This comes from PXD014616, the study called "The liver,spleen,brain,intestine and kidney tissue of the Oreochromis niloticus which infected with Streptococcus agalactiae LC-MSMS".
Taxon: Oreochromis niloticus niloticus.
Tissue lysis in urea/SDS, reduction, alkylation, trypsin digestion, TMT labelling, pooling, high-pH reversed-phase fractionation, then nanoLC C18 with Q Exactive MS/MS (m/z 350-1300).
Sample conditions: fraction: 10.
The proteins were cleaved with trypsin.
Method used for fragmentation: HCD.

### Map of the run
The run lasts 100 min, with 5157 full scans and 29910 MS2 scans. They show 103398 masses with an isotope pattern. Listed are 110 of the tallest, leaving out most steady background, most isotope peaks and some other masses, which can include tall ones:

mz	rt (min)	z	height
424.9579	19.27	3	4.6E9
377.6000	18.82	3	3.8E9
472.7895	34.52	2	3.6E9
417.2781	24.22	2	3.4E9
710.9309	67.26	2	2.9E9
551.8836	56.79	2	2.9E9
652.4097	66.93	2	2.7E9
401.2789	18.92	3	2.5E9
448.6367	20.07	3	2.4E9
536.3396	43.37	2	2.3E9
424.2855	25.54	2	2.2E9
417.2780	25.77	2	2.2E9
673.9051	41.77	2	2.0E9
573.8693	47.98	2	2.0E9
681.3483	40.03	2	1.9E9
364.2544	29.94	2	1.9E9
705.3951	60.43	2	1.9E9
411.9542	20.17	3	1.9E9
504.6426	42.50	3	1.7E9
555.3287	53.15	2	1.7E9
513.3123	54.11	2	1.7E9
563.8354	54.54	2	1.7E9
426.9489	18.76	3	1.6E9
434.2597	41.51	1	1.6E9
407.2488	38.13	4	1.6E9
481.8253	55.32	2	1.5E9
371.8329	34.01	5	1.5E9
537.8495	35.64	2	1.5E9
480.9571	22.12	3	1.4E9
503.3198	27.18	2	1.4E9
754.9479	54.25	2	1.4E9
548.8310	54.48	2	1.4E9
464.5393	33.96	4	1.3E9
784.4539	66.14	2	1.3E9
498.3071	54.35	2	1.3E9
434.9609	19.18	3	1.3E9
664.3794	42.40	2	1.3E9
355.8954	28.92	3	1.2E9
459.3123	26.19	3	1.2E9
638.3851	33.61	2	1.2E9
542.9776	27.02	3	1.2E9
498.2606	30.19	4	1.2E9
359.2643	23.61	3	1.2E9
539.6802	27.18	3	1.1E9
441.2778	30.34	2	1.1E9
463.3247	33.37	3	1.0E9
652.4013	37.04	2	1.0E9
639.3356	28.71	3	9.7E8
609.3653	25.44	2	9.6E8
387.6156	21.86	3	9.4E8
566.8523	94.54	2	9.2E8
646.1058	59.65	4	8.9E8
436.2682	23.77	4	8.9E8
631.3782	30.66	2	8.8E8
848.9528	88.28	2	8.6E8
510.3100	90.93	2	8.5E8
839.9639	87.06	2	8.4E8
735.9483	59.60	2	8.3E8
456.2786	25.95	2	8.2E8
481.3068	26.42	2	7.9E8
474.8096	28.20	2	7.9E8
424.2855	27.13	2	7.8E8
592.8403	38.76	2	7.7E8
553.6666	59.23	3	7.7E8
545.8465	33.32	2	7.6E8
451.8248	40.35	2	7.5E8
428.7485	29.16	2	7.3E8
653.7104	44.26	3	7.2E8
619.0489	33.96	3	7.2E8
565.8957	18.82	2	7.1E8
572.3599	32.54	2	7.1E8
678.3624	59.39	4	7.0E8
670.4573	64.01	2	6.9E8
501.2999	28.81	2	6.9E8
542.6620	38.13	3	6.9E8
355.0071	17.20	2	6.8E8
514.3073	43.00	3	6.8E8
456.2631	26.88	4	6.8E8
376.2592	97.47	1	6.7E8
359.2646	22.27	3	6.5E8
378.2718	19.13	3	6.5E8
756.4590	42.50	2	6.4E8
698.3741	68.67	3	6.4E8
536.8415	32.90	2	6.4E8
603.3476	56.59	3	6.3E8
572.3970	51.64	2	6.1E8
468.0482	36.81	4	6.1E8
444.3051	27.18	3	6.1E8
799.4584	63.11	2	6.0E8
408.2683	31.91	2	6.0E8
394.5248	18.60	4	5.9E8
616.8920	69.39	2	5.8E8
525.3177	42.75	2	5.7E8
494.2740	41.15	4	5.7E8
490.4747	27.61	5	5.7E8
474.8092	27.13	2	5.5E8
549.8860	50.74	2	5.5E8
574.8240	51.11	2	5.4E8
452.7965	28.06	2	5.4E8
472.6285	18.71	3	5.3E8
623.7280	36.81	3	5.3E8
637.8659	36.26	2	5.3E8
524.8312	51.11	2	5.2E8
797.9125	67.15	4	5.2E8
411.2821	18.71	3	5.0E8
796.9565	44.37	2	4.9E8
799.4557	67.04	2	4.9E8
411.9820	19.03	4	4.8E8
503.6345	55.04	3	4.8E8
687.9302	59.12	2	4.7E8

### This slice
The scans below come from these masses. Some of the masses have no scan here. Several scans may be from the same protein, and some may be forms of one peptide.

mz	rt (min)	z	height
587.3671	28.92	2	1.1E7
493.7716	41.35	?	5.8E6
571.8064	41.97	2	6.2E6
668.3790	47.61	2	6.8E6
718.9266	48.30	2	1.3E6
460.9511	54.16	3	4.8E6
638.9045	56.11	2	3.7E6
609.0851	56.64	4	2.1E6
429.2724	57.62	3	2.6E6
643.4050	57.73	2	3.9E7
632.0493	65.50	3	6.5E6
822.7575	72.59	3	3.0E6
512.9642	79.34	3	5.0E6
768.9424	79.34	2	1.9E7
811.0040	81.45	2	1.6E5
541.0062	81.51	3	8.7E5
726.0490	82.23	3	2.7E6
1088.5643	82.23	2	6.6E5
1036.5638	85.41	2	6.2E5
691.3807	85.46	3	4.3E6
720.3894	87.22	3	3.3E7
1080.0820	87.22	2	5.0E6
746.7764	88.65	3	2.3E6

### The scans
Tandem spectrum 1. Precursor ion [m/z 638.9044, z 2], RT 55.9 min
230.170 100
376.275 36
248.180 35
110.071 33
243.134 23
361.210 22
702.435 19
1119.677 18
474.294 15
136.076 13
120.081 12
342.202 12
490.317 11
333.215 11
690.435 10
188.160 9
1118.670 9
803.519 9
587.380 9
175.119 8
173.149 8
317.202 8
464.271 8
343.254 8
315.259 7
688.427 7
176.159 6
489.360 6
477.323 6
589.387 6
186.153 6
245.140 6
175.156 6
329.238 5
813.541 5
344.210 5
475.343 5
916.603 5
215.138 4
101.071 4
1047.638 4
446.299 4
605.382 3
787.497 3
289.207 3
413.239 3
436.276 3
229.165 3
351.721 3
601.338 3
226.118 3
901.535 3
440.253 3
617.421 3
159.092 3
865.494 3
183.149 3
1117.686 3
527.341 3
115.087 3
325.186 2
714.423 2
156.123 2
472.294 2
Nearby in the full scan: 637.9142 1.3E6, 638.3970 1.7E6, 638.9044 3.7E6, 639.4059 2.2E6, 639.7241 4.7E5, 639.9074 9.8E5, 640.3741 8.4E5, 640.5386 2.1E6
Marked peaks: y1 = 376.275; y2 = 490.317; y3 = 589.387; y4 = 690.435; y5 = 803.519; y6 = 916.603; b1 = 361.210; b2 = 474.294; b3 = 587.380; b4 = 688.427; b5 = 787.497; b6 = 901.535; a1 = 333.215; a2 = 446.299; intact tag = 230.170
Assignment: (tmt)-MILTVNK(tmt) (secure)
Protein: Integrin alpha-L (LOC100708437, I3J5F1)

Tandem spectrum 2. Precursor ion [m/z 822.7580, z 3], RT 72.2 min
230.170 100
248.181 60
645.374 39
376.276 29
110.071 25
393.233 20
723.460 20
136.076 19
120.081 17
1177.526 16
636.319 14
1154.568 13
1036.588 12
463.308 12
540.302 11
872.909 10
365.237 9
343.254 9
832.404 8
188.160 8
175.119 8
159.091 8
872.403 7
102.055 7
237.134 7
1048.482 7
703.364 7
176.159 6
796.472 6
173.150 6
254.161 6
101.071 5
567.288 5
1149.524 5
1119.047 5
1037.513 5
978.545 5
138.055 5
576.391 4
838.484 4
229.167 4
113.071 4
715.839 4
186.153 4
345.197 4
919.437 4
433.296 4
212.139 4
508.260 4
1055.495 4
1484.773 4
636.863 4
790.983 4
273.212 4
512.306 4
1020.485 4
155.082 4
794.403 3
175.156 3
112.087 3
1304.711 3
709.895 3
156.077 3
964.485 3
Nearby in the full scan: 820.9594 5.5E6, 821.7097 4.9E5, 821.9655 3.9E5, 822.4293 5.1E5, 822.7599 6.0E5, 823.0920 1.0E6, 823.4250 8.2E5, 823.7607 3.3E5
Marked peaks: y1 = 376.276; y2 = 463.308; y3 = 576.391; y4 = 723.460; y5 = 838.484; y7 = 1036.588; y9++ = 645.374; y10++ = 709.895; y15++ = 1037.513; b1 = 393.233; b2 = 540.302; b3 = 703.364; b4 = 832.404; b5 = 919.437; b6 = 1048.482; b7 = 1177.526; b9++ = 715.839; b12++ = 872.403; y9-NH3++ = 636.863; a1 = 365.237; a2 = 512.306; a6 = 1020.485; a7 = 1149.524; internal PR = 254.161; internal PRPTD = 567.288; Imm-E = 102.055; Imm-R-NH3 = 112.087; Imm-F = 120.081; Imm-Y = 136.076; intact tag = 230.170; b12++ M+1 = 872.909
Assignment: (tmt)-YFYESEEPRPTDFLSK(tmt) (secure)
Protein: NADH dehydrogenase [ubiquinone] 1 alpha subcomplex subunit 6 (NDUFA6, A0A669EMT2)

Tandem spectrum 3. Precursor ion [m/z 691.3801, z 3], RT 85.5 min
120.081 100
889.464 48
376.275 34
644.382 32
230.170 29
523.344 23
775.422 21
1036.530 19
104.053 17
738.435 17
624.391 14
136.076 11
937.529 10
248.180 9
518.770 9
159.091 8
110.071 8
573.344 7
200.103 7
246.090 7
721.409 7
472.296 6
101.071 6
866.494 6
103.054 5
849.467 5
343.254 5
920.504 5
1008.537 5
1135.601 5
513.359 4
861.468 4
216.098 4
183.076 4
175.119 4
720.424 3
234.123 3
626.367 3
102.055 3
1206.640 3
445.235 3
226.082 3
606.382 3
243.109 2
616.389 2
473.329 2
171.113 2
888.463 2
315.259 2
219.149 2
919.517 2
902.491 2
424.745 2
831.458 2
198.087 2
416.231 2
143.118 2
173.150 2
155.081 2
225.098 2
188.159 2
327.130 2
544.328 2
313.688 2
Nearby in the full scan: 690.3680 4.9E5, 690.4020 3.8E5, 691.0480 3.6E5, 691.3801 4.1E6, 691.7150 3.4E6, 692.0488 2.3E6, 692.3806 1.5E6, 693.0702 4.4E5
Marked peaks: y1 = 376.275; y2 = 523.344; y3 = 624.391; y4 = 738.435; y5 = 866.494; y6 = 937.529; b1 = 343.254; b2 = 472.296; b3 = 573.344; b4 = 644.382; b5 = 775.422; b6 = 889.464; b7 = 1036.530; b8 = 1135.601; b9 = 1206.640; y3-H2O = 606.382; y4-H2O = 720.424; y4-NH3 = 721.409; y5-NH3 = 849.467; y5-H2O++ = 424.745; y6-H2O = 919.517; y6-NH3 = 920.504; b4-H2O = 626.367; a1 = 315.259; a4 = 616.389; a6 = 861.468; a7 = 1008.537; internal VA-CO = 143.118; internal VA = 171.113; internal NT-H2O = 198.087; internal AQ = 200.103; internal NT = 216.098; internal QN = 243.109; internal MN = 246.090; Imm-Q = 101.071; Imm-E = 102.055; Imm-M = 104.053; Imm-F = 120.081; intact tag = 230.170
Assignment: (tmt)-LETAMNFVAQNTFK(tmt) (secure)
Protein: Collagen type VI alpha 3 chain (COL6A3, A0A669BIT2)

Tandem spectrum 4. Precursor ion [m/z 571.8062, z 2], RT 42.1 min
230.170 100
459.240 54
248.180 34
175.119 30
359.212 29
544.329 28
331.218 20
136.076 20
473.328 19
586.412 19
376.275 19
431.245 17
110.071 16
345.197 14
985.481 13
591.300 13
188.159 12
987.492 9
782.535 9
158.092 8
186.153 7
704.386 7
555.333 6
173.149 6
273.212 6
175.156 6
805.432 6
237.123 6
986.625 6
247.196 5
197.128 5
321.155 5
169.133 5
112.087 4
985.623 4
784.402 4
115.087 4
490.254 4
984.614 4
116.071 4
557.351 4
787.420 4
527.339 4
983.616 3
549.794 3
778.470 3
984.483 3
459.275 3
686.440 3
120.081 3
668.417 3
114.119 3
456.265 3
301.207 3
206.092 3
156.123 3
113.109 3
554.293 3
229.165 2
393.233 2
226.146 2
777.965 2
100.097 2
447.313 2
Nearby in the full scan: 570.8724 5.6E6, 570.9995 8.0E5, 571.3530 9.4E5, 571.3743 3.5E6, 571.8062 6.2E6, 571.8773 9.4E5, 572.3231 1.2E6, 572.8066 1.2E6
Marked peaks: y1 = 175.119; y6 = 784.402; b1 = 359.212; b2 = 490.254; b3 = 591.300; b4 = 704.386; b5 = 805.432; y1-NH3 = 158.092; y2-NH3 = 321.155; b5-H2O = 787.420; a1 = 331.218; Imm-R-NH3 = 112.087; Imm-Y = 136.076; intact tag = 230.170
Assignment: (tmt)-EMTITYR (favoured)
Protein: Integrin alpha-L (LOC100708437, I3J5F1), if the peptide is right

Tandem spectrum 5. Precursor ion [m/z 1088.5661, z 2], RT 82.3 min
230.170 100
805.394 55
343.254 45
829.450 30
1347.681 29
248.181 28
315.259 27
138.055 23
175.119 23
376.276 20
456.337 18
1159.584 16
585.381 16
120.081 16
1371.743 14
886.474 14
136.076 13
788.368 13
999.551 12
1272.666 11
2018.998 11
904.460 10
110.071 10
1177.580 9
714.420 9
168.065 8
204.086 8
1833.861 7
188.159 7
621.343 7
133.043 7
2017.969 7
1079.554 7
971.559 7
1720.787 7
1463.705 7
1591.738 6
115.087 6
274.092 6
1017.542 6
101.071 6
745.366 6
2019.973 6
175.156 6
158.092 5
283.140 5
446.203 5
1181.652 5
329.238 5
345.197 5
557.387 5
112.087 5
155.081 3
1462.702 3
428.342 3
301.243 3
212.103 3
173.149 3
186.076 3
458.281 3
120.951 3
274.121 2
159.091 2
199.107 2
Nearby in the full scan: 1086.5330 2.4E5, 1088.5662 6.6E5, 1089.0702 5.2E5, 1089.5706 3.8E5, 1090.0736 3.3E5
Marked peaks: y1 = 175.119; y8 = 805.394; y9 = 904.460; y10 = 1017.542; y11 = 1177.580; y13 = 1347.681; y14 = 1462.702; y15 = 1591.738; y16 = 1720.787; y17 = 1833.861; b1 = 343.254; b2 = 456.337; b3 = 585.381; b4 = 714.420; b5 = 829.450; b6 = 886.474; b7 = 999.551; b8 = 1159.584; b9 = 1272.666; b10 = 1371.743; y1-NH3 = 158.092; y8-NH3 = 788.368; a1 = 315.259; a2 = 428.342; a3 = 557.387; a7 = 971.559; precursor-H2O++ = 1079.554; internal PG = 155.081; internal IC(cam) = 274.121; internal PGSGF = 446.203; Imm-Q = 101.071; Imm-R-NH3 = 112.087; Imm-F = 120.081; Imm-C(cam) = 133.043; intact tag = 230.170
Assignment: (tmt)-LLEEDGIC(cam)LVPGSGFGQR (secure)
Protein: alanine transaminase (GPT, A0A669D4Y4)

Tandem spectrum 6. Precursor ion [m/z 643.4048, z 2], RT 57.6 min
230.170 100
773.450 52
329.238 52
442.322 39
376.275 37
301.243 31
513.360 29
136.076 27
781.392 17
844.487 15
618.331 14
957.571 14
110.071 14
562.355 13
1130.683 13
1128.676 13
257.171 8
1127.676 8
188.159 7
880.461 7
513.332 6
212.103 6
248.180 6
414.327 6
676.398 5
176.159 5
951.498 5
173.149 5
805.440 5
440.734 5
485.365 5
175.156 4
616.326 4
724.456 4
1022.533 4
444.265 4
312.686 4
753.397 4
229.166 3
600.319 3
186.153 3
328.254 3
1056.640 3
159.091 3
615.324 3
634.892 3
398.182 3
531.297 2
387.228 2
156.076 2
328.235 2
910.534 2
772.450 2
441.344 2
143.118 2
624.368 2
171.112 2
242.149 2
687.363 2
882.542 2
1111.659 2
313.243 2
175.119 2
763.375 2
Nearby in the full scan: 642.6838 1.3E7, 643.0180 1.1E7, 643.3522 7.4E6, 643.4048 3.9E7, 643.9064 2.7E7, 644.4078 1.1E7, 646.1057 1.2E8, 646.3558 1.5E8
Marked peaks: y1 = 376.275; y2 = 562.355; y3 = 676.398; y4 = 773.450; y4++ = 387.228; y5 = 844.487; y6 = 957.571; b1 = 329.238; b2 = 442.322; b3 = 513.360; b5 = 724.456; b6 = 910.534; a1 = 301.243; a2 = 414.327; a3 = 485.365; a6 = 882.542; precursor-NH3++ = 634.892; internal PN = 212.103; internal PNW = 398.182; Imm-W = 159.091; intact tag = 230.170
Assignment: (tmt)-VLAPNWK(tmt) (secure)
Protein: Small ribosomal subunit protein uS15 (RPS13, A0A669E6V5)

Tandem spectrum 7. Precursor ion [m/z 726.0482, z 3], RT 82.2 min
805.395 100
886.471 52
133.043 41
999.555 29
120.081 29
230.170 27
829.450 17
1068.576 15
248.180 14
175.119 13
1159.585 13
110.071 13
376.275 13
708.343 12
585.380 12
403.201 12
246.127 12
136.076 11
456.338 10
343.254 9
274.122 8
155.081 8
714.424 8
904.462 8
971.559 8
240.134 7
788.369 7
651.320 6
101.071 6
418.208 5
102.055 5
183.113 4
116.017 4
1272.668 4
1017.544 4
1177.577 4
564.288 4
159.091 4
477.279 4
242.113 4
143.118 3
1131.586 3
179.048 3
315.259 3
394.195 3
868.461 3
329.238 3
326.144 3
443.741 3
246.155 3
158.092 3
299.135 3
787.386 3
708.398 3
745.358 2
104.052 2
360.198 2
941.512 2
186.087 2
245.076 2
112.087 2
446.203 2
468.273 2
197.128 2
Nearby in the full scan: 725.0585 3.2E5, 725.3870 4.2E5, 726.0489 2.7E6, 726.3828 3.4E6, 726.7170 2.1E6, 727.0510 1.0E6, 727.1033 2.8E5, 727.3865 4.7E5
Same neutral mass as scan 5, at another charge and at about the same time. The peaks in common include scan 5's b7, b8, b9, y1, y8, y9, y10 and y11.
Marked peaks: y1 = 175.119; y3 = 360.198; y5 = 564.288; y6 = 651.320; y7 = 708.343; y8 = 805.395; y8++ = 403.201; y9 = 904.462; y10 = 1017.544; y11 = 1177.577; b1 = 343.254; b2 = 456.338; b3 = 585.380; b4 = 714.424; b5 = 829.450; b6 = 886.471; b7 = 999.555; b8 = 1159.585; b9 = 1272.668; y1-NH3 = 158.092; y8-H2O = 787.386; y8-NH3 = 788.369; y8-H2O++ = 394.195; b6-H2O = 868.461; a1 = 315.259; a7 = 971.559; a8 = 1131.586; internal PG = 155.081; internal GQ = 186.087; internal VP = 197.128; internal PGS = 242.113; internal ED = 245.076; internal IC(cam)-CO = 246.127; internal IC(cam) = 274.122; internal PGSG = 299.135; internal PGSGF = 446.203; Imm-Q = 101.071; Imm-E = 102.055; Imm-R-NH3 = 112.087; Imm-F = 120.081; Imm-C(cam) = 133.043; intact tag = 230.170
Assignment: (tmt)-LLEEDGIC(cam)LVPGSGFGQR (secure)
Protein: alanine transaminase (GPT, A0A669D4Y4)

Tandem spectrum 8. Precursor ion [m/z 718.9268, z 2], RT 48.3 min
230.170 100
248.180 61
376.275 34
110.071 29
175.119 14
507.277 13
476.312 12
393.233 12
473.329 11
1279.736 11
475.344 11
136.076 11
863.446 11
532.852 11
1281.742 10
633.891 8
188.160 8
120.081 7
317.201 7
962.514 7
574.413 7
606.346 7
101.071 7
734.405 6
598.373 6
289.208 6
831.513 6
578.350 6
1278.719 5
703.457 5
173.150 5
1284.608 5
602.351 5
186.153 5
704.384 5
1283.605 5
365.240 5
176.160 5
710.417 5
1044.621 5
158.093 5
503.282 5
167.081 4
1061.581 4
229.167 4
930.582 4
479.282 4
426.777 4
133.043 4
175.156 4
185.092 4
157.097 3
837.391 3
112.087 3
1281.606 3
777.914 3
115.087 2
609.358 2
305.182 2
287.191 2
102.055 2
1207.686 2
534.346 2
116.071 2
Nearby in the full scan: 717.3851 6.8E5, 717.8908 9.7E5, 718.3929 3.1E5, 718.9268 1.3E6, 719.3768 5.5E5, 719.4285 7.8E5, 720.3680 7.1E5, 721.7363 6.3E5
Marked peaks: y1 = 376.275; y2 = 475.344; y3 = 574.413; y4 = 703.457; y5 = 831.513; y6 = 930.582; y7 = 1044.621; b1 = 393.233; b2 = 507.277; b3 = 606.346; b4 = 734.405; b5 = 863.446; b6 = 962.514; b7 = 1061.581; a1 = 365.240; a2 = 479.282; a3 = 578.350; precursor-NH3++ = 710.417; Imm-Q = 101.071; Imm-E = 102.055; Imm-Y = 136.076; intact tag = 230.170
Assignment: (tmt)-YNVQEVVK(tmt) (secure)
Protein: THUMP domain-containing protein 1 (THUMPD1, A0A669CFK8)

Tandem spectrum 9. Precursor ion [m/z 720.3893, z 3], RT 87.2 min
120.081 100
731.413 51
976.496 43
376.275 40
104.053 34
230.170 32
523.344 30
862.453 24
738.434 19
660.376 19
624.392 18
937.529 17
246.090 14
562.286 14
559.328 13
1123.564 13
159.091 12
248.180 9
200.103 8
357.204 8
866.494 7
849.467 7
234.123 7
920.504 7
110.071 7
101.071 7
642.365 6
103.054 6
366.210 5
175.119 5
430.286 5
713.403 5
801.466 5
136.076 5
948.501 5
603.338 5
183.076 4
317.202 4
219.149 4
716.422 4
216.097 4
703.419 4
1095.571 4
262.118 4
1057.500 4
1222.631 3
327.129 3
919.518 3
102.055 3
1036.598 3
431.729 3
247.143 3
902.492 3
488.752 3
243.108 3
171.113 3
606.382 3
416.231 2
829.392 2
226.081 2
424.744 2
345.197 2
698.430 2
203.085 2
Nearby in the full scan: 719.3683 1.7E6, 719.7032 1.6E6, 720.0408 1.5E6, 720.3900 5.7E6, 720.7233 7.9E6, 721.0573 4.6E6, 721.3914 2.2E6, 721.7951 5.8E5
Against scan 3, this peptide measures about 87.03 Da heavier. Recurring here: scan 3's y1, y2, y3, y4, y5 and y6. Shifted by that mass: scan 3's b1 to 430.286 (b2 here), b2 to 559.328 (b3 here), b3 to 660.376 (b4 here), b4 to 731.413 (b5 here), b5 to 862.453 (b6 here).
Marked peaks: y1 = 376.275; y2 = 523.344; y3 = 624.392; y4 = 738.434; y5 = 866.494; y6 = 937.529; y7 = 1036.598; b1 = 317.202; b2 = 430.286; b3 = 559.328; b4 = 660.376; b5 = 731.413; b6 = 862.453; b7 = 976.496; b8 = 1123.564; b9 = 1222.631; y3-H2O = 606.382; y5-NH3 = 849.467; y5-H2O++ = 424.744; y6-H2O = 919.518; y6-NH3 = 920.504; b4-H2O = 642.365; b5-H2O = 713.403; a5 = 703.419; a7 = 948.501; a8 = 1095.571; internal VA = 171.113; internal AQ = 200.103; internal AM = 203.085; internal NT = 216.097; internal FV-CO = 219.149; internal NF-CO = 234.123; internal QN = 243.108; internal MN = 246.090; internal FV = 247.143; internal NF = 262.118; Imm-Q = 101.071; Imm-E = 102.055; Imm-M = 104.053; Imm-F = 120.081; intact tag = 230.170
Assignment: (tmt)-SLETAMNFVAQNTFK(tmt) (secure)
Protein: Collagen type VI alpha 3 chain (COL6A3, A0A669BIT2)

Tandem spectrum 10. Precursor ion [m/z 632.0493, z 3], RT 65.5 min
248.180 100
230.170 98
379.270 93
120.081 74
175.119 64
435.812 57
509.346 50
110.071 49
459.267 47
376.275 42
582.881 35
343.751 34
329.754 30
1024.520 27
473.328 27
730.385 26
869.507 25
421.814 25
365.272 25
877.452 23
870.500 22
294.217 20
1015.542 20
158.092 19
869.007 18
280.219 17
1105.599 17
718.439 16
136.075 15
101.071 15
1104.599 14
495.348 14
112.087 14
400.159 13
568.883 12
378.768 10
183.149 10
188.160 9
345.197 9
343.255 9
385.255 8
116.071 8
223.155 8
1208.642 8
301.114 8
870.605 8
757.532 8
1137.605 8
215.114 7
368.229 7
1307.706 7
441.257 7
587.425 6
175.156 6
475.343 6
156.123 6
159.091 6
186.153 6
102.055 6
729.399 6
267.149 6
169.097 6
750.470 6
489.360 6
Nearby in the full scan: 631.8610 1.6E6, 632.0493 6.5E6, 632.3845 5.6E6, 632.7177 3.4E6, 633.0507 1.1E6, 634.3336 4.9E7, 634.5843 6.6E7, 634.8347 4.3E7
Marked peaks: y1 = 175.119; y4 = 459.267; y7 = 730.385; y8 = 877.452; y9 = 1024.520; y10 = 1137.605; y11 = 1208.642; y12 = 1307.706; b1 = 587.425; b1++ = 294.217; b2++ = 343.751; b3 = 757.532; b3++ = 379.270; b4++ = 435.812; b5++ = 509.346; b6++ = 582.881; b9++ = 718.439; y1-NH3 = 158.092; y2-NH3 = 215.114; y4-H2O = 441.257; internal GDQ = 301.114; Imm-Q = 101.071; Imm-R-NH3 = 112.087; Imm-F = 120.081; intact tag = 230.170
Assignment: (tmt)-K(tmt)VAIFFVGDQVGR (secure)
Protein: Collagen type VI alpha 3 chain (COL6A3, A0A669BIT2)

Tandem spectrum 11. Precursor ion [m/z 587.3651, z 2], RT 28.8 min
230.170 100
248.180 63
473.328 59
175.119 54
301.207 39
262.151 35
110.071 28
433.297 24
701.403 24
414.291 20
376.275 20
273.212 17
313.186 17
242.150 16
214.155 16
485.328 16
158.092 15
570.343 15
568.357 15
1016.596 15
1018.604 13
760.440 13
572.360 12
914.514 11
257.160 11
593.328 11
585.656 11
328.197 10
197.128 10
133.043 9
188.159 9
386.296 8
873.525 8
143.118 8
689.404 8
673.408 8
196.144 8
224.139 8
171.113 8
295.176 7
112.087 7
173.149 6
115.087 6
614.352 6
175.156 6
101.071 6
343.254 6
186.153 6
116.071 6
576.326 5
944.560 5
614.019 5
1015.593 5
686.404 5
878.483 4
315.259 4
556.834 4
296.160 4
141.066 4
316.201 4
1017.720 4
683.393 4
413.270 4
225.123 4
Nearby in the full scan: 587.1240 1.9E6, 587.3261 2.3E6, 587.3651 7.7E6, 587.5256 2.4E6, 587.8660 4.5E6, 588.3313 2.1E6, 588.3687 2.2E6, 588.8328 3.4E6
Marked peaks: y1 = 376.275; y2 = 473.328; y4 = 689.404; y5 = 760.440; y6 = 873.525; b1 = 301.207; b2 = 414.291; b3 = 485.328; b4 = 572.360; b5 = 701.403; b5-H2O = 683.393; a1 = 273.212; a2 = 386.296; a5 = 673.408; intact tag = 230.170
Assignment: (tmt)-AIASEPK(tmt) (probable)
Protein: Integrin alpha-L (LOC100708437, I3J5F1)

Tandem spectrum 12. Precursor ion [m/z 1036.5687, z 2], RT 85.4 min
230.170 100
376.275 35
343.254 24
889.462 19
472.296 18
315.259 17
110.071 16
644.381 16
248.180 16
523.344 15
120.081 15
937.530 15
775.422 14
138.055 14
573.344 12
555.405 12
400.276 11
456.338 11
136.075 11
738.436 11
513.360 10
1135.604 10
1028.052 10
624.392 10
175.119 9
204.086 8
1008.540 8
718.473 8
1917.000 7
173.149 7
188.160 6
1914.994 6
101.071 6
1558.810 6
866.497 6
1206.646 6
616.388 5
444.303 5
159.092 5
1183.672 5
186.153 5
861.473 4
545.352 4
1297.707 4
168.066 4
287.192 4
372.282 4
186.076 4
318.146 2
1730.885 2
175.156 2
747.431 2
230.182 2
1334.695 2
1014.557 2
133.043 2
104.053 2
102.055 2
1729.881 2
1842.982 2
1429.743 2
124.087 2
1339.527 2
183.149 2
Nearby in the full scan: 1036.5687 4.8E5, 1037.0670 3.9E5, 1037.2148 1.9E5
Same neutral mass as scan 3, in a different charge state and at about the same time. The peaks in common include scan 3's b8, b9, y1, y2, y3, y4, y5 and y6.
Marked peaks: y1 = 376.275; y2 = 523.344; y3 = 624.392; y4 = 738.436; y5 = 866.497; y6 = 937.530; y8 = 1183.672; y9 = 1297.707; y13 = 1729.881; b1 = 343.254; b2 = 472.296; b3 = 573.344; b4 = 644.381; b5 = 775.422; b6 = 889.462; b8 = 1135.604; b9 = 1206.646; b10 = 1334.695; a1 = 315.259; a2 = 444.303; a3 = 545.352; a4 = 616.388; a5 = 747.431; a6 = 861.473; precursor-NH3++ = 1028.052; Imm-Q = 101.071; Imm-E = 102.055; Imm-M = 104.053; Imm-F = 120.081; intact tag = 230.170; y13 M+1 = 1730.885
Assignment: (tmt)-LETAMNFVAQNTFK(tmt) (secure)
Protein: Collagen type VI alpha 3 chain (COL6A3, A0A669BIT2)

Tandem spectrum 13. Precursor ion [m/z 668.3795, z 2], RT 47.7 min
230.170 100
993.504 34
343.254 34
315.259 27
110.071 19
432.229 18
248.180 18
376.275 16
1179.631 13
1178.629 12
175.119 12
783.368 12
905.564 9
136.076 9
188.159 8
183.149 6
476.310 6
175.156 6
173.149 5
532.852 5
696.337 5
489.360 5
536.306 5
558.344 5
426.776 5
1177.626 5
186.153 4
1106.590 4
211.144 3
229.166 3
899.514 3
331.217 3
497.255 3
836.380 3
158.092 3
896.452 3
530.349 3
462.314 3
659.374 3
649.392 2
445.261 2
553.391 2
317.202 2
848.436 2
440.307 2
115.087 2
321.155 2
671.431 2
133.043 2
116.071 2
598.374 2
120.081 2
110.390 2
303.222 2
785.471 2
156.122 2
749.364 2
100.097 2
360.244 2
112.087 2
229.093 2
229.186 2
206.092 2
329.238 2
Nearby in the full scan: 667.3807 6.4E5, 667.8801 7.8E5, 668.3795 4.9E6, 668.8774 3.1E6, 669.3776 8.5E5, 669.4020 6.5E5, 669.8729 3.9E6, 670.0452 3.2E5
Marked peaks: y1 = 175.119; b1 = 331.217; b2 = 445.261; b3 = 558.344; b4 = 671.431; b5 = 785.471; b6 = 899.514; y1-NH3 = 158.092; y2-NH3 = 321.155; a1 = 303.222; a3 = 530.349; precursor-H2O++ = 659.374; Imm-R-NH3 = 112.087; Imm-Y = 136.076; intact tag = 230.170
Assignment: (tmt)-TNIINNVYR (probable)
Protein: Mannosyl-oligosaccharide glucosidase (MOGS, I3KLY9)

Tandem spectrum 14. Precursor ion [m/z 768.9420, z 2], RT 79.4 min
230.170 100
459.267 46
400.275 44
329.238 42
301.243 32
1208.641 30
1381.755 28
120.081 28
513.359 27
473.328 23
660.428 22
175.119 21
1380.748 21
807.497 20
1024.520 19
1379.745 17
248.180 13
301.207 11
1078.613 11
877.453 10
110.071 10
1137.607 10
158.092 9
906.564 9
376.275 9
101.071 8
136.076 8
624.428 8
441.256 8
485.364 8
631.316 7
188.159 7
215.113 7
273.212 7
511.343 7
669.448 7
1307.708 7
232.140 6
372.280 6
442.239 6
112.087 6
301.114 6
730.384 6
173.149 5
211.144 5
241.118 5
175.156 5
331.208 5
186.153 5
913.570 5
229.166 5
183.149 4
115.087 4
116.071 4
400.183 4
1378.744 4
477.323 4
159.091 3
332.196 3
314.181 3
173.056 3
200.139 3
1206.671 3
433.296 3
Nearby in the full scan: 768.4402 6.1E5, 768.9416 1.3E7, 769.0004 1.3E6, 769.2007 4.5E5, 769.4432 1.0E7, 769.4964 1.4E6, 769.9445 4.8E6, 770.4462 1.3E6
Relative to scan 10, this peptide measures about 357.26 Da lighter. Recurring here: scan 10's y1, y4, y7, y8, y9, y10 and y11. Shifted by that mass: that scan's b3 to 400.275 (b2 here).
Marked peaks: y1 = 175.119; y2 = 232.140; y3 = 331.208; y4 = 459.267; y6 = 631.316; y7 = 730.384; y8 = 877.453; y9 = 1024.520; y10 = 1137.607; y11 = 1208.641; b1 = 329.238; b2 = 400.275; b3 = 513.359; b4 = 660.428; b5 = 807.497; b6 = 906.564; b8 = 1078.613; b9 = 1206.671; y1-NH3 = 158.092; y2-NH3 = 215.113; y3-NH3 = 314.181; y4-H2O = 441.256; y4-NH3 = 442.239; a1 = 301.243; a2 = 372.280; a3 = 485.364; internal GD = 173.056; internal GDQ = 301.114; internal AIF = 332.196; internal VGDQ = 400.183; Imm-Q = 101.071; Imm-R-NH3 = 112.087; Imm-F = 120.081; intact tag = 230.170
Assignment: (tmt)-VAIFFVGDQVGR (secure)
Protein: Collagen type VI alpha 3 chain (COL6A3, A0A669BIT2)
Probable second peptide in the scan: (tmt)-APLLPFPVPK(tmt) [z=2] - y1 = 376.275; y2 = 473.328; b3 = 511.343; b4 = 624.428; y4 = 669.448; y6 = 913.570

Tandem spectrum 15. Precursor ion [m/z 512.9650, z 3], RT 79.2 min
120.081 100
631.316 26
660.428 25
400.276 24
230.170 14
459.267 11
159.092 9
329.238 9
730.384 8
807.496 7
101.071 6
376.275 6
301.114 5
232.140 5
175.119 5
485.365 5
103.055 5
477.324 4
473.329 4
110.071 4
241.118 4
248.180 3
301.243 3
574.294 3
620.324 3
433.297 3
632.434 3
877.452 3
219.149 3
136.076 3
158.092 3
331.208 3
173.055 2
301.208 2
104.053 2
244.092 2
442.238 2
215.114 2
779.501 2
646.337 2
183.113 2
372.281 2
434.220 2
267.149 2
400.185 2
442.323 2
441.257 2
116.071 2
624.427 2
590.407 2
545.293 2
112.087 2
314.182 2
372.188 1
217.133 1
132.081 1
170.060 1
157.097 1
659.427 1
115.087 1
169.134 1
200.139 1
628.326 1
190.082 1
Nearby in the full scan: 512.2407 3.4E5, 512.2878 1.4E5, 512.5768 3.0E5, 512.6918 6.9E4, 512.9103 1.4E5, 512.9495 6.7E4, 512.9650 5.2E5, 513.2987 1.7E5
The same neutral mass as scan 14, in a different charge state and at about the same time. The peaks in common include that scan's b5, y1, y2, y3, y4, y6, y7 and y8.
Marked peaks: y1 = 175.119; y2 = 232.140; y3 = 331.208; y4 = 459.267; y5 = 574.294; y6 = 631.316; y7 = 730.384; y8 = 877.452; b1 = 329.238; b2 = 400.276; b4 = 660.428; b5 = 807.496; y1-NH3 = 158.092; y2-NH3 = 215.114; y3-NH3 = 314.182; y4-H2O = 441.257; y4-NH3 = 442.238; a1 = 301.243; a2 = 372.281; a3 = 485.365; a4 = 632.434; a5 = 779.501; internal VG = 157.097; internal GD = 173.055; internal DQ = 244.092; internal GDQ = 301.114; internal VGDQ = 400.185; Imm-Q = 101.071; Imm-R-NH3 = 112.087; Imm-F = 120.081; intact tag = 230.170
Assignment: (tmt)-VAIFFVGDQVGR (secure)
Protein: Collagen type VI alpha 3 chain (COL6A3, A0A669BIT2)

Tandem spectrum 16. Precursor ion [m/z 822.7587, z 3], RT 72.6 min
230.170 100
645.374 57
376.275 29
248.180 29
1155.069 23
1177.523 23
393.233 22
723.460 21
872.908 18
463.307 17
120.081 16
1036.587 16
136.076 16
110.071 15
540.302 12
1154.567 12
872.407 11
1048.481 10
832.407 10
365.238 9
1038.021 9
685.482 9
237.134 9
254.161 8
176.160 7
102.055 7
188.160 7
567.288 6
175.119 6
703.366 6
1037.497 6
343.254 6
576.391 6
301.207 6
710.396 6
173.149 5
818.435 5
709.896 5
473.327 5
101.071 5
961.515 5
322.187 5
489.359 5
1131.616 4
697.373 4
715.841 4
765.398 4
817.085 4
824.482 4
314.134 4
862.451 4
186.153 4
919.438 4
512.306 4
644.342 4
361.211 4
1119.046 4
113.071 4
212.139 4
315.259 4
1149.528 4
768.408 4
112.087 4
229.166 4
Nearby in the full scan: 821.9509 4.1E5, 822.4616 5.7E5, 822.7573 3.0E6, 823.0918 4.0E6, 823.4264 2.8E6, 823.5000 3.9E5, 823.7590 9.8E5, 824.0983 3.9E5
The same precursor as scan 2 and at about the same time. Shared peaks include scan 2's b12++, y1, y2, y3, y4, y7, y9++ and y10++.
Marked peaks: y1 = 376.275; y2 = 463.307; y3 = 576.391; y4 = 723.460; y7 = 1036.587; y9++ = 645.374; y10++ = 709.896; b1 = 393.233; b2 = 540.302; b3 = 703.366; b4 = 832.407; b5 = 919.438; b6 = 1048.481; b7 = 1177.523; b9++ = 715.841; b12++ = 872.407; a1 = 365.238; a2 = 512.306; a7 = 1149.528; precursor-NH3+++ = 817.085; internal PR = 254.161; internal PTD = 314.134; internal PRPTD = 567.288; Imm-E = 102.055; Imm-R-NH3 = 112.087; Imm-F = 120.081; Imm-Y = 136.076; intact tag = 230.170; y10++ M+1 = 710.396; b12++ M+1 = 872.908
Assignment: (tmt)-YFYESEEPRPTDFLSK(tmt) (secure)
Protein: NADH dehydrogenase [ubiquinone] 1 alpha subcomplex subunit 6 (NDUFA6, A0A669EMT2)

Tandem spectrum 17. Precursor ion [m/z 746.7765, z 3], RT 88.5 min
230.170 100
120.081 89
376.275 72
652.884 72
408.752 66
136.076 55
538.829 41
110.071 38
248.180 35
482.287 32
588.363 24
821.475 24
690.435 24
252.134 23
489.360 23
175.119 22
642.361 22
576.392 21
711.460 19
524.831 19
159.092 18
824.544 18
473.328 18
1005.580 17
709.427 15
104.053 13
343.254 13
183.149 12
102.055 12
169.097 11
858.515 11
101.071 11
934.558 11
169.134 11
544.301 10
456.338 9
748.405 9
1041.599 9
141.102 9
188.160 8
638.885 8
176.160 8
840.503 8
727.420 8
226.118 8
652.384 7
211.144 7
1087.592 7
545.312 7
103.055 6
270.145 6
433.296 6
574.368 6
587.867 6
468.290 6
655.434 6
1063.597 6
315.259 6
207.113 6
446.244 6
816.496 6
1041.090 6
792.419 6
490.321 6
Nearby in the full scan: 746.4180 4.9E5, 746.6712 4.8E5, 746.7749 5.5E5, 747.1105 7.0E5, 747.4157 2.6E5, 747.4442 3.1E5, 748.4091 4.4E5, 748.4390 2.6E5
Marked peaks: y1 = 376.275; y2 = 489.360; y3 = 576.392; y4 = 690.435; y5 = 821.475; y6 = 934.558; y7 = 1063.597; b3 = 816.496; b3++ = 408.752; b4++ = 482.287; b5++ = 538.829; b6++ = 588.363; b7++ = 652.884; b8++ = 709.427; Imm-E = 102.055; Imm-M = 104.053; Imm-F = 120.081; intact tag = 230.170
Assignment: (tmt)-NK(tmt)DFIVEIMNSLK(tmt) (secure)
Protein: Integrin alpha-L (LOC100708437, I3J5F1)

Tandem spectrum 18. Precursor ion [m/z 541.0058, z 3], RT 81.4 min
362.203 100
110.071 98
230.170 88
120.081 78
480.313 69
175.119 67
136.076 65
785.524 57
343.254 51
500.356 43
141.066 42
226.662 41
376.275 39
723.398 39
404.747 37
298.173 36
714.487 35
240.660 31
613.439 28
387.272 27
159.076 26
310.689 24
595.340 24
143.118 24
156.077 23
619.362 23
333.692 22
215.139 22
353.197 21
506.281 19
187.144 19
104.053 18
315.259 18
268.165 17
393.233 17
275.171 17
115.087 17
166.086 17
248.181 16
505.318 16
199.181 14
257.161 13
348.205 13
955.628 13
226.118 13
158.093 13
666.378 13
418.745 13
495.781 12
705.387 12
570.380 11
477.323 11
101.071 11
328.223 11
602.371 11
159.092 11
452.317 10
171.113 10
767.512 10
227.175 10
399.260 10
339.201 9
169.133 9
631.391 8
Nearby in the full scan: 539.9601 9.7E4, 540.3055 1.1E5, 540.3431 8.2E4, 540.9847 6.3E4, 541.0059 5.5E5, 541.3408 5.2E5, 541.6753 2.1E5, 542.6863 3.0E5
Marked peaks: y1 = 175.119; y3 = 387.272; y4 = 500.356; y5 = 613.439; y6 = 714.487; y7 = 785.524; y9 = 955.628; b1 = 343.254; b2 = 480.313; b2++ = 240.660; b3 = 595.340; b3++ = 298.173; b4 = 666.378; b4++ = 333.692; b5 = 723.398; b5++ = 362.203; b6++ = 418.745; y1-NH3 = 158.093; y2-NH3 = 257.161; y7-H2O = 767.512; y10-NH3++ = 505.318; b5-H2O = 705.387; b5-H2O++ = 353.197; b8-H2O++ = 495.781; a1 = 315.259; a2 = 452.317; internal GI-CO = 143.118; internal GI = 171.113; internal TL-CO = 187.144; internal LL-CO = 199.181; internal TL = 215.139; internal LL = 227.175; internal TLL = 328.223; internal IATL = 399.260; Imm-H = 110.071; intact tag = 230.170
Assignment: (tmt)-LHN(deam)AGIATLLLVR (secure)
Protein: Collagen type VI alpha 3 chain (COL6A3, A0A669BIT2)

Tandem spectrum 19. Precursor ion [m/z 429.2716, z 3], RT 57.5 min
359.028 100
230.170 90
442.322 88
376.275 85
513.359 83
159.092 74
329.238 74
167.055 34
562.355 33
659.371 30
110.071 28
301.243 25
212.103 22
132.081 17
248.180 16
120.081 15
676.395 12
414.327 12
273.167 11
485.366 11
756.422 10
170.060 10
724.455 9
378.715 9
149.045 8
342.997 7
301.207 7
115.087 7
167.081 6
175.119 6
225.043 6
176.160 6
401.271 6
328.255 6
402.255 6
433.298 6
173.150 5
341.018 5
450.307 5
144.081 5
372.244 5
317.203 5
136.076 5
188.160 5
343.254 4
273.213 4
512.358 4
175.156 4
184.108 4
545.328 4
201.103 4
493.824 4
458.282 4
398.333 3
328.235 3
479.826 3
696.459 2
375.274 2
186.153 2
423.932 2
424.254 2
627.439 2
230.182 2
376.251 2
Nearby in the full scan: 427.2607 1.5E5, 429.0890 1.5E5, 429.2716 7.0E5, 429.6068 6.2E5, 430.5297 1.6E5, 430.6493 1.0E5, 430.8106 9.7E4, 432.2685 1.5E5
Same neutral mass as scan 6, at another charge and at about the same time. Shared peaks include scan 6's b1, b2, b3, b5, y1, y2 and y3.
Marked peaks: y1 = 376.275; y2 = 562.355; y3 = 676.395; b1 = 329.238; b2 = 442.322; b3 = 513.359; b5 = 724.455; y2-NH3 = 545.328; y2-NH3++ = 273.167; y3-NH3 = 659.371; y4-NH3 = 756.422; y4-NH3++ = 378.715; a1 = 301.243; a2 = 414.327; a3 = 485.366; a5 = 696.459; internal PN-CO = 184.108; internal PN = 212.103; Imm-W = 159.092; intact tag = 230.170
Assignment: (tmt)-VLAPNWK(tmt) (secure)
Protein: Small ribosomal subunit protein uS15 (RPS13, A0A669E6V5)

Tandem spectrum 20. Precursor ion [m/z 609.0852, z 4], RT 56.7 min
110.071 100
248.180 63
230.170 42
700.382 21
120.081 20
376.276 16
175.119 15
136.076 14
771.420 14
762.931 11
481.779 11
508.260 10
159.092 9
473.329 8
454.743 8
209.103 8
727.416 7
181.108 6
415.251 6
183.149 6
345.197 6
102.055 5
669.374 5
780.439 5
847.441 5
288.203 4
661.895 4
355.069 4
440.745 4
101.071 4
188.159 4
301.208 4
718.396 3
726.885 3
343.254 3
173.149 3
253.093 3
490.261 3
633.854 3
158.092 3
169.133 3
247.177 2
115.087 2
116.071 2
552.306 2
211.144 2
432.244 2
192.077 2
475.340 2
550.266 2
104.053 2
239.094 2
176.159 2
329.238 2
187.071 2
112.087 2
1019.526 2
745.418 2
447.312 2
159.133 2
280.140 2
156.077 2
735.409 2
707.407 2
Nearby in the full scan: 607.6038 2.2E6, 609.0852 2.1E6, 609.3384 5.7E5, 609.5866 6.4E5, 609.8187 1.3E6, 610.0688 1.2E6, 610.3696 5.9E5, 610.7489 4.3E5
Marked peaks: y1 = 175.119; y6 = 780.439; y9++ = 661.895; y10++ = 727.416; y11++ = 762.931; b1 = 301.208; b2 = 415.251; b5 = 700.382; b6 = 771.420; b7++ = 454.743; b8++ = 490.261; y1-NH3 = 158.092; internal AH-CO = 181.108; internal PI-CO = 183.149; internal DA = 187.071; internal AH = 209.103; internal PI = 211.144; internal AHA = 280.140; Imm-Q = 101.071; Imm-M = 104.053; Imm-H = 110.071; Imm-R-NH3 = 112.087; Imm-F = 120.081; intact tag = 230.170
Assignment: (tmt)-ANIGDAHAMGQK(tmt)PITFFR at M+1 (secure)
Protein: alanine transaminase (GPT, A0A669D4Y4)

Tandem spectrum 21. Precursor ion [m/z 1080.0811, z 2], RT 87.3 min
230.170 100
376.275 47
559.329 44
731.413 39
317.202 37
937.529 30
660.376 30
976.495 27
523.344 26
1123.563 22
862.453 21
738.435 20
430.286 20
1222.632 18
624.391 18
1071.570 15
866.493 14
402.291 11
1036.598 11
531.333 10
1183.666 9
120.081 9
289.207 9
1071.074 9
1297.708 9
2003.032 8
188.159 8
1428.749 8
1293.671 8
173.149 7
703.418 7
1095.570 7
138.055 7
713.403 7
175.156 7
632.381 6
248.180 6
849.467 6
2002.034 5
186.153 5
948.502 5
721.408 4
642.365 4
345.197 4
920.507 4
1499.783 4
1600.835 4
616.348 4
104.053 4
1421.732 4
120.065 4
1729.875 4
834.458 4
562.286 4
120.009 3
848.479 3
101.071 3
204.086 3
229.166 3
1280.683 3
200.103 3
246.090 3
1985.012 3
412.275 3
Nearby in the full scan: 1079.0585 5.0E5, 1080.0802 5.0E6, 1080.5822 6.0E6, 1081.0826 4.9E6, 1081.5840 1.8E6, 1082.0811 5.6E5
The same neutral mass as scan 9, at another charge and at about the same time. Shared peaks include that scan's b9, y1, y2, y3, y4, y5, y6 and y7.
Marked peaks: y1 = 376.275; y2 = 523.344; y3 = 624.391; y4 = 738.435; y5 = 866.493; y6 = 937.529; y7 = 1036.598; y8 = 1183.666; y9 = 1297.708; y10 = 1428.749; y11 = 1499.783; y12 = 1600.835; y13 = 1729.875; b1 = 317.202; b2 = 430.286; b3 = 559.329; b4 = 660.376; b5 = 731.413; b6 = 862.453; b7 = 976.495; b8 = 1123.563; b9 = 1222.632; b10 = 1293.671; b11 = 1421.732; y4-NH3 = 721.408; y5-H2O = 848.479; y5-NH3 = 849.467; y6-NH3 = 920.507; y9-NH3 = 1280.683; b2-H2O = 412.275; b4-H2O = 642.365; b5-H2O = 713.403; a1 = 289.207; a2 = 402.291; a3 = 531.333; a4 = 632.381; a5 = 703.418; a6 = 834.458; a7 = 948.502; a8 = 1095.570; precursor-H2O++ = 1071.074; precursor-NH3++ = 1071.570; internal AQ = 200.103; internal MN = 246.090; Imm-Q = 101.071; Imm-M = 104.053; Imm-F = 120.081; intact tag = 230.170
Assignment: (tmt)-SLETAMNFVAQNTFK(tmt) (secure)
Protein: Collagen type VI alpha 3 chain (COL6A3, A0A669BIT2)

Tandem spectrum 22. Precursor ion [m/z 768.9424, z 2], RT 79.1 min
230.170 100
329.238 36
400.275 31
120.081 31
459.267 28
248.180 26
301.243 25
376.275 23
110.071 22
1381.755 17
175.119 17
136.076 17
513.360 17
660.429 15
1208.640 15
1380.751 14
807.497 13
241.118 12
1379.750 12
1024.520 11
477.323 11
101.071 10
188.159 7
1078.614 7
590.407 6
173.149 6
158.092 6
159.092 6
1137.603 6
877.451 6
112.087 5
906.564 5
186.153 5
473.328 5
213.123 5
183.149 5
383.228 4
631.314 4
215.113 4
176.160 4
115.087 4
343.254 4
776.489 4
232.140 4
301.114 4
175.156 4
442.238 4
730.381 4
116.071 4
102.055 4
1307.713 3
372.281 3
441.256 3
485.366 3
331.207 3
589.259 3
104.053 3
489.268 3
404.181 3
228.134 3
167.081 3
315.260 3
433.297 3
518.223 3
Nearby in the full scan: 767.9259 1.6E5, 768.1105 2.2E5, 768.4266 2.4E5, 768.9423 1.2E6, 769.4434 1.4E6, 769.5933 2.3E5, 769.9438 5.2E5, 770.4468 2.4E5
Same precursor as scan 14 and at about the same time. The peaks in common include scan 14's y3, y4, y6, y7, y8, y9, y10 and y11.
Marked peaks: y1 = 175.119; y2 = 232.140; y3 = 331.207; y4 = 459.267; y6 = 631.314; y7 = 730.381; y8 = 877.451; y9 = 1024.520; y10 = 1137.603; y11 = 1208.640; b1 = 329.238; b2 = 400.275; b3 = 513.360; b4 = 660.429; b5 = 807.497; b6 = 906.564; b8 = 1078.614; y1-NH3 = 158.092; y2-NH3 = 215.113; y4-H2O = 441.256; y4-NH3 = 442.238; a1 = 301.243; a2 = 372.281; a3 = 485.366; internal QV = 228.134; internal GDQ = 301.114; Imm-Q = 101.071; Imm-R-NH3 = 112.087; Imm-F = 120.081; intact tag = 230.170
Assignment: (tmt)-VAIFFVGDQVGR (secure)
Protein: Collagen type VI alpha 3 chain (COL6A3, A0A669BIT2)

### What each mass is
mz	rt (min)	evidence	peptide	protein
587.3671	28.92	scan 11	(tmt)-AIASEPK(tmt)	Integrin alpha-L (I3J5F1)
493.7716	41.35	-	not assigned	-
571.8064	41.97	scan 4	(tmt)-EMTITYR (uncertain)	Integrin alpha-L (I3J5F1), if the peptide is right
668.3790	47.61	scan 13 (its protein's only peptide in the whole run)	(tmt)-TNIINNVYR	MOGS (rests on one peptide)
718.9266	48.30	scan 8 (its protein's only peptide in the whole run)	(tmt)-YNVQEVVK(tmt)	THUMPD1 (rests on one peptide)
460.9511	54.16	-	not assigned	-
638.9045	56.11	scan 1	(tmt)-MILTVNK(tmt)	Integrin alpha-L (I3J5F1)
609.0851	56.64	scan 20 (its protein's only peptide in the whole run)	(tmt)-ANIGDAHAMGQK(tmt)PITFFR at M+1	GPT (rests on one peptide)
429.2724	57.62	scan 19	(tmt)-VLAPNWK(tmt)	RPS13
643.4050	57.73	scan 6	(tmt)-VLAPNWK(tmt)	RPS13
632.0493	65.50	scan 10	(tmt)-K(tmt)VAIFFVGDQVGR	COL6A3
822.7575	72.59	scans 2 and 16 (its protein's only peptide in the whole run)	(tmt)-YFYESEEPRPTDFLSK(tmt)	NDUFA6 (rests on one peptide)
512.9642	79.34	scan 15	(tmt)-VAIFFVGDQVGR	COL6A3
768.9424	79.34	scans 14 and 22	(tmt)-VAIFFVGDQVGR	COL6A3
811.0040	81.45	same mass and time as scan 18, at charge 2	(tmt)-LHN(deam)AGIATLLLVR	COL6A3
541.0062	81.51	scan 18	(tmt)-LHN(deam)AGIATLLLVR	COL6A3
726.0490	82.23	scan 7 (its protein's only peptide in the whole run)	(tmt)-LLEEDGIC(cam)LVPGSGFGQR	GPT (rests on one peptide)
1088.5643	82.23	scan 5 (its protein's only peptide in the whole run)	(tmt)-LLEEDGIC(cam)LVPGSGFGQR	GPT (rests on one peptide)
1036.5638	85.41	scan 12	(tmt)-LETAMNFVAQNTFK(tmt)	COL6A3
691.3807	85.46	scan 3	(tmt)-LETAMNFVAQNTFK(tmt)	COL6A3
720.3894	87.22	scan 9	(tmt)-SLETAMNFVAQNTFK(tmt)	COL6A3
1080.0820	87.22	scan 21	(tmt)-SLETAMNFVAQNTFK(tmt)	COL6A3
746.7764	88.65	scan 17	(tmt)-NK(tmt)DFIVEIMNSLK(tmt)	Integrin alpha-L (I3J5F1)

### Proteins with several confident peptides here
- Scans 1, 11 and 17: 3 peptides of Integrin alpha-L (LOC100708437, I3J5F1). These scans cover residues 180-192, 306-312 and 910-916 of its 1216 residues. Scan 4 may belong here too.
- Scans 3, 9, 10, 12, 14, 15, 18, 21 and 22: 5 peptides of Collagen type VI alpha 3 chain (COL6A3, A0A669BIT2). These scans cover residues 2505-2519, 2529-2541 and 2552-2564 of its 3165 residues.
- Scans 5, 7 and 20: 2 peptides of alanine transaminase (GPT, A0A669D4Y4). These scans cover residues 135-152 and 512-529 of its 565 residues.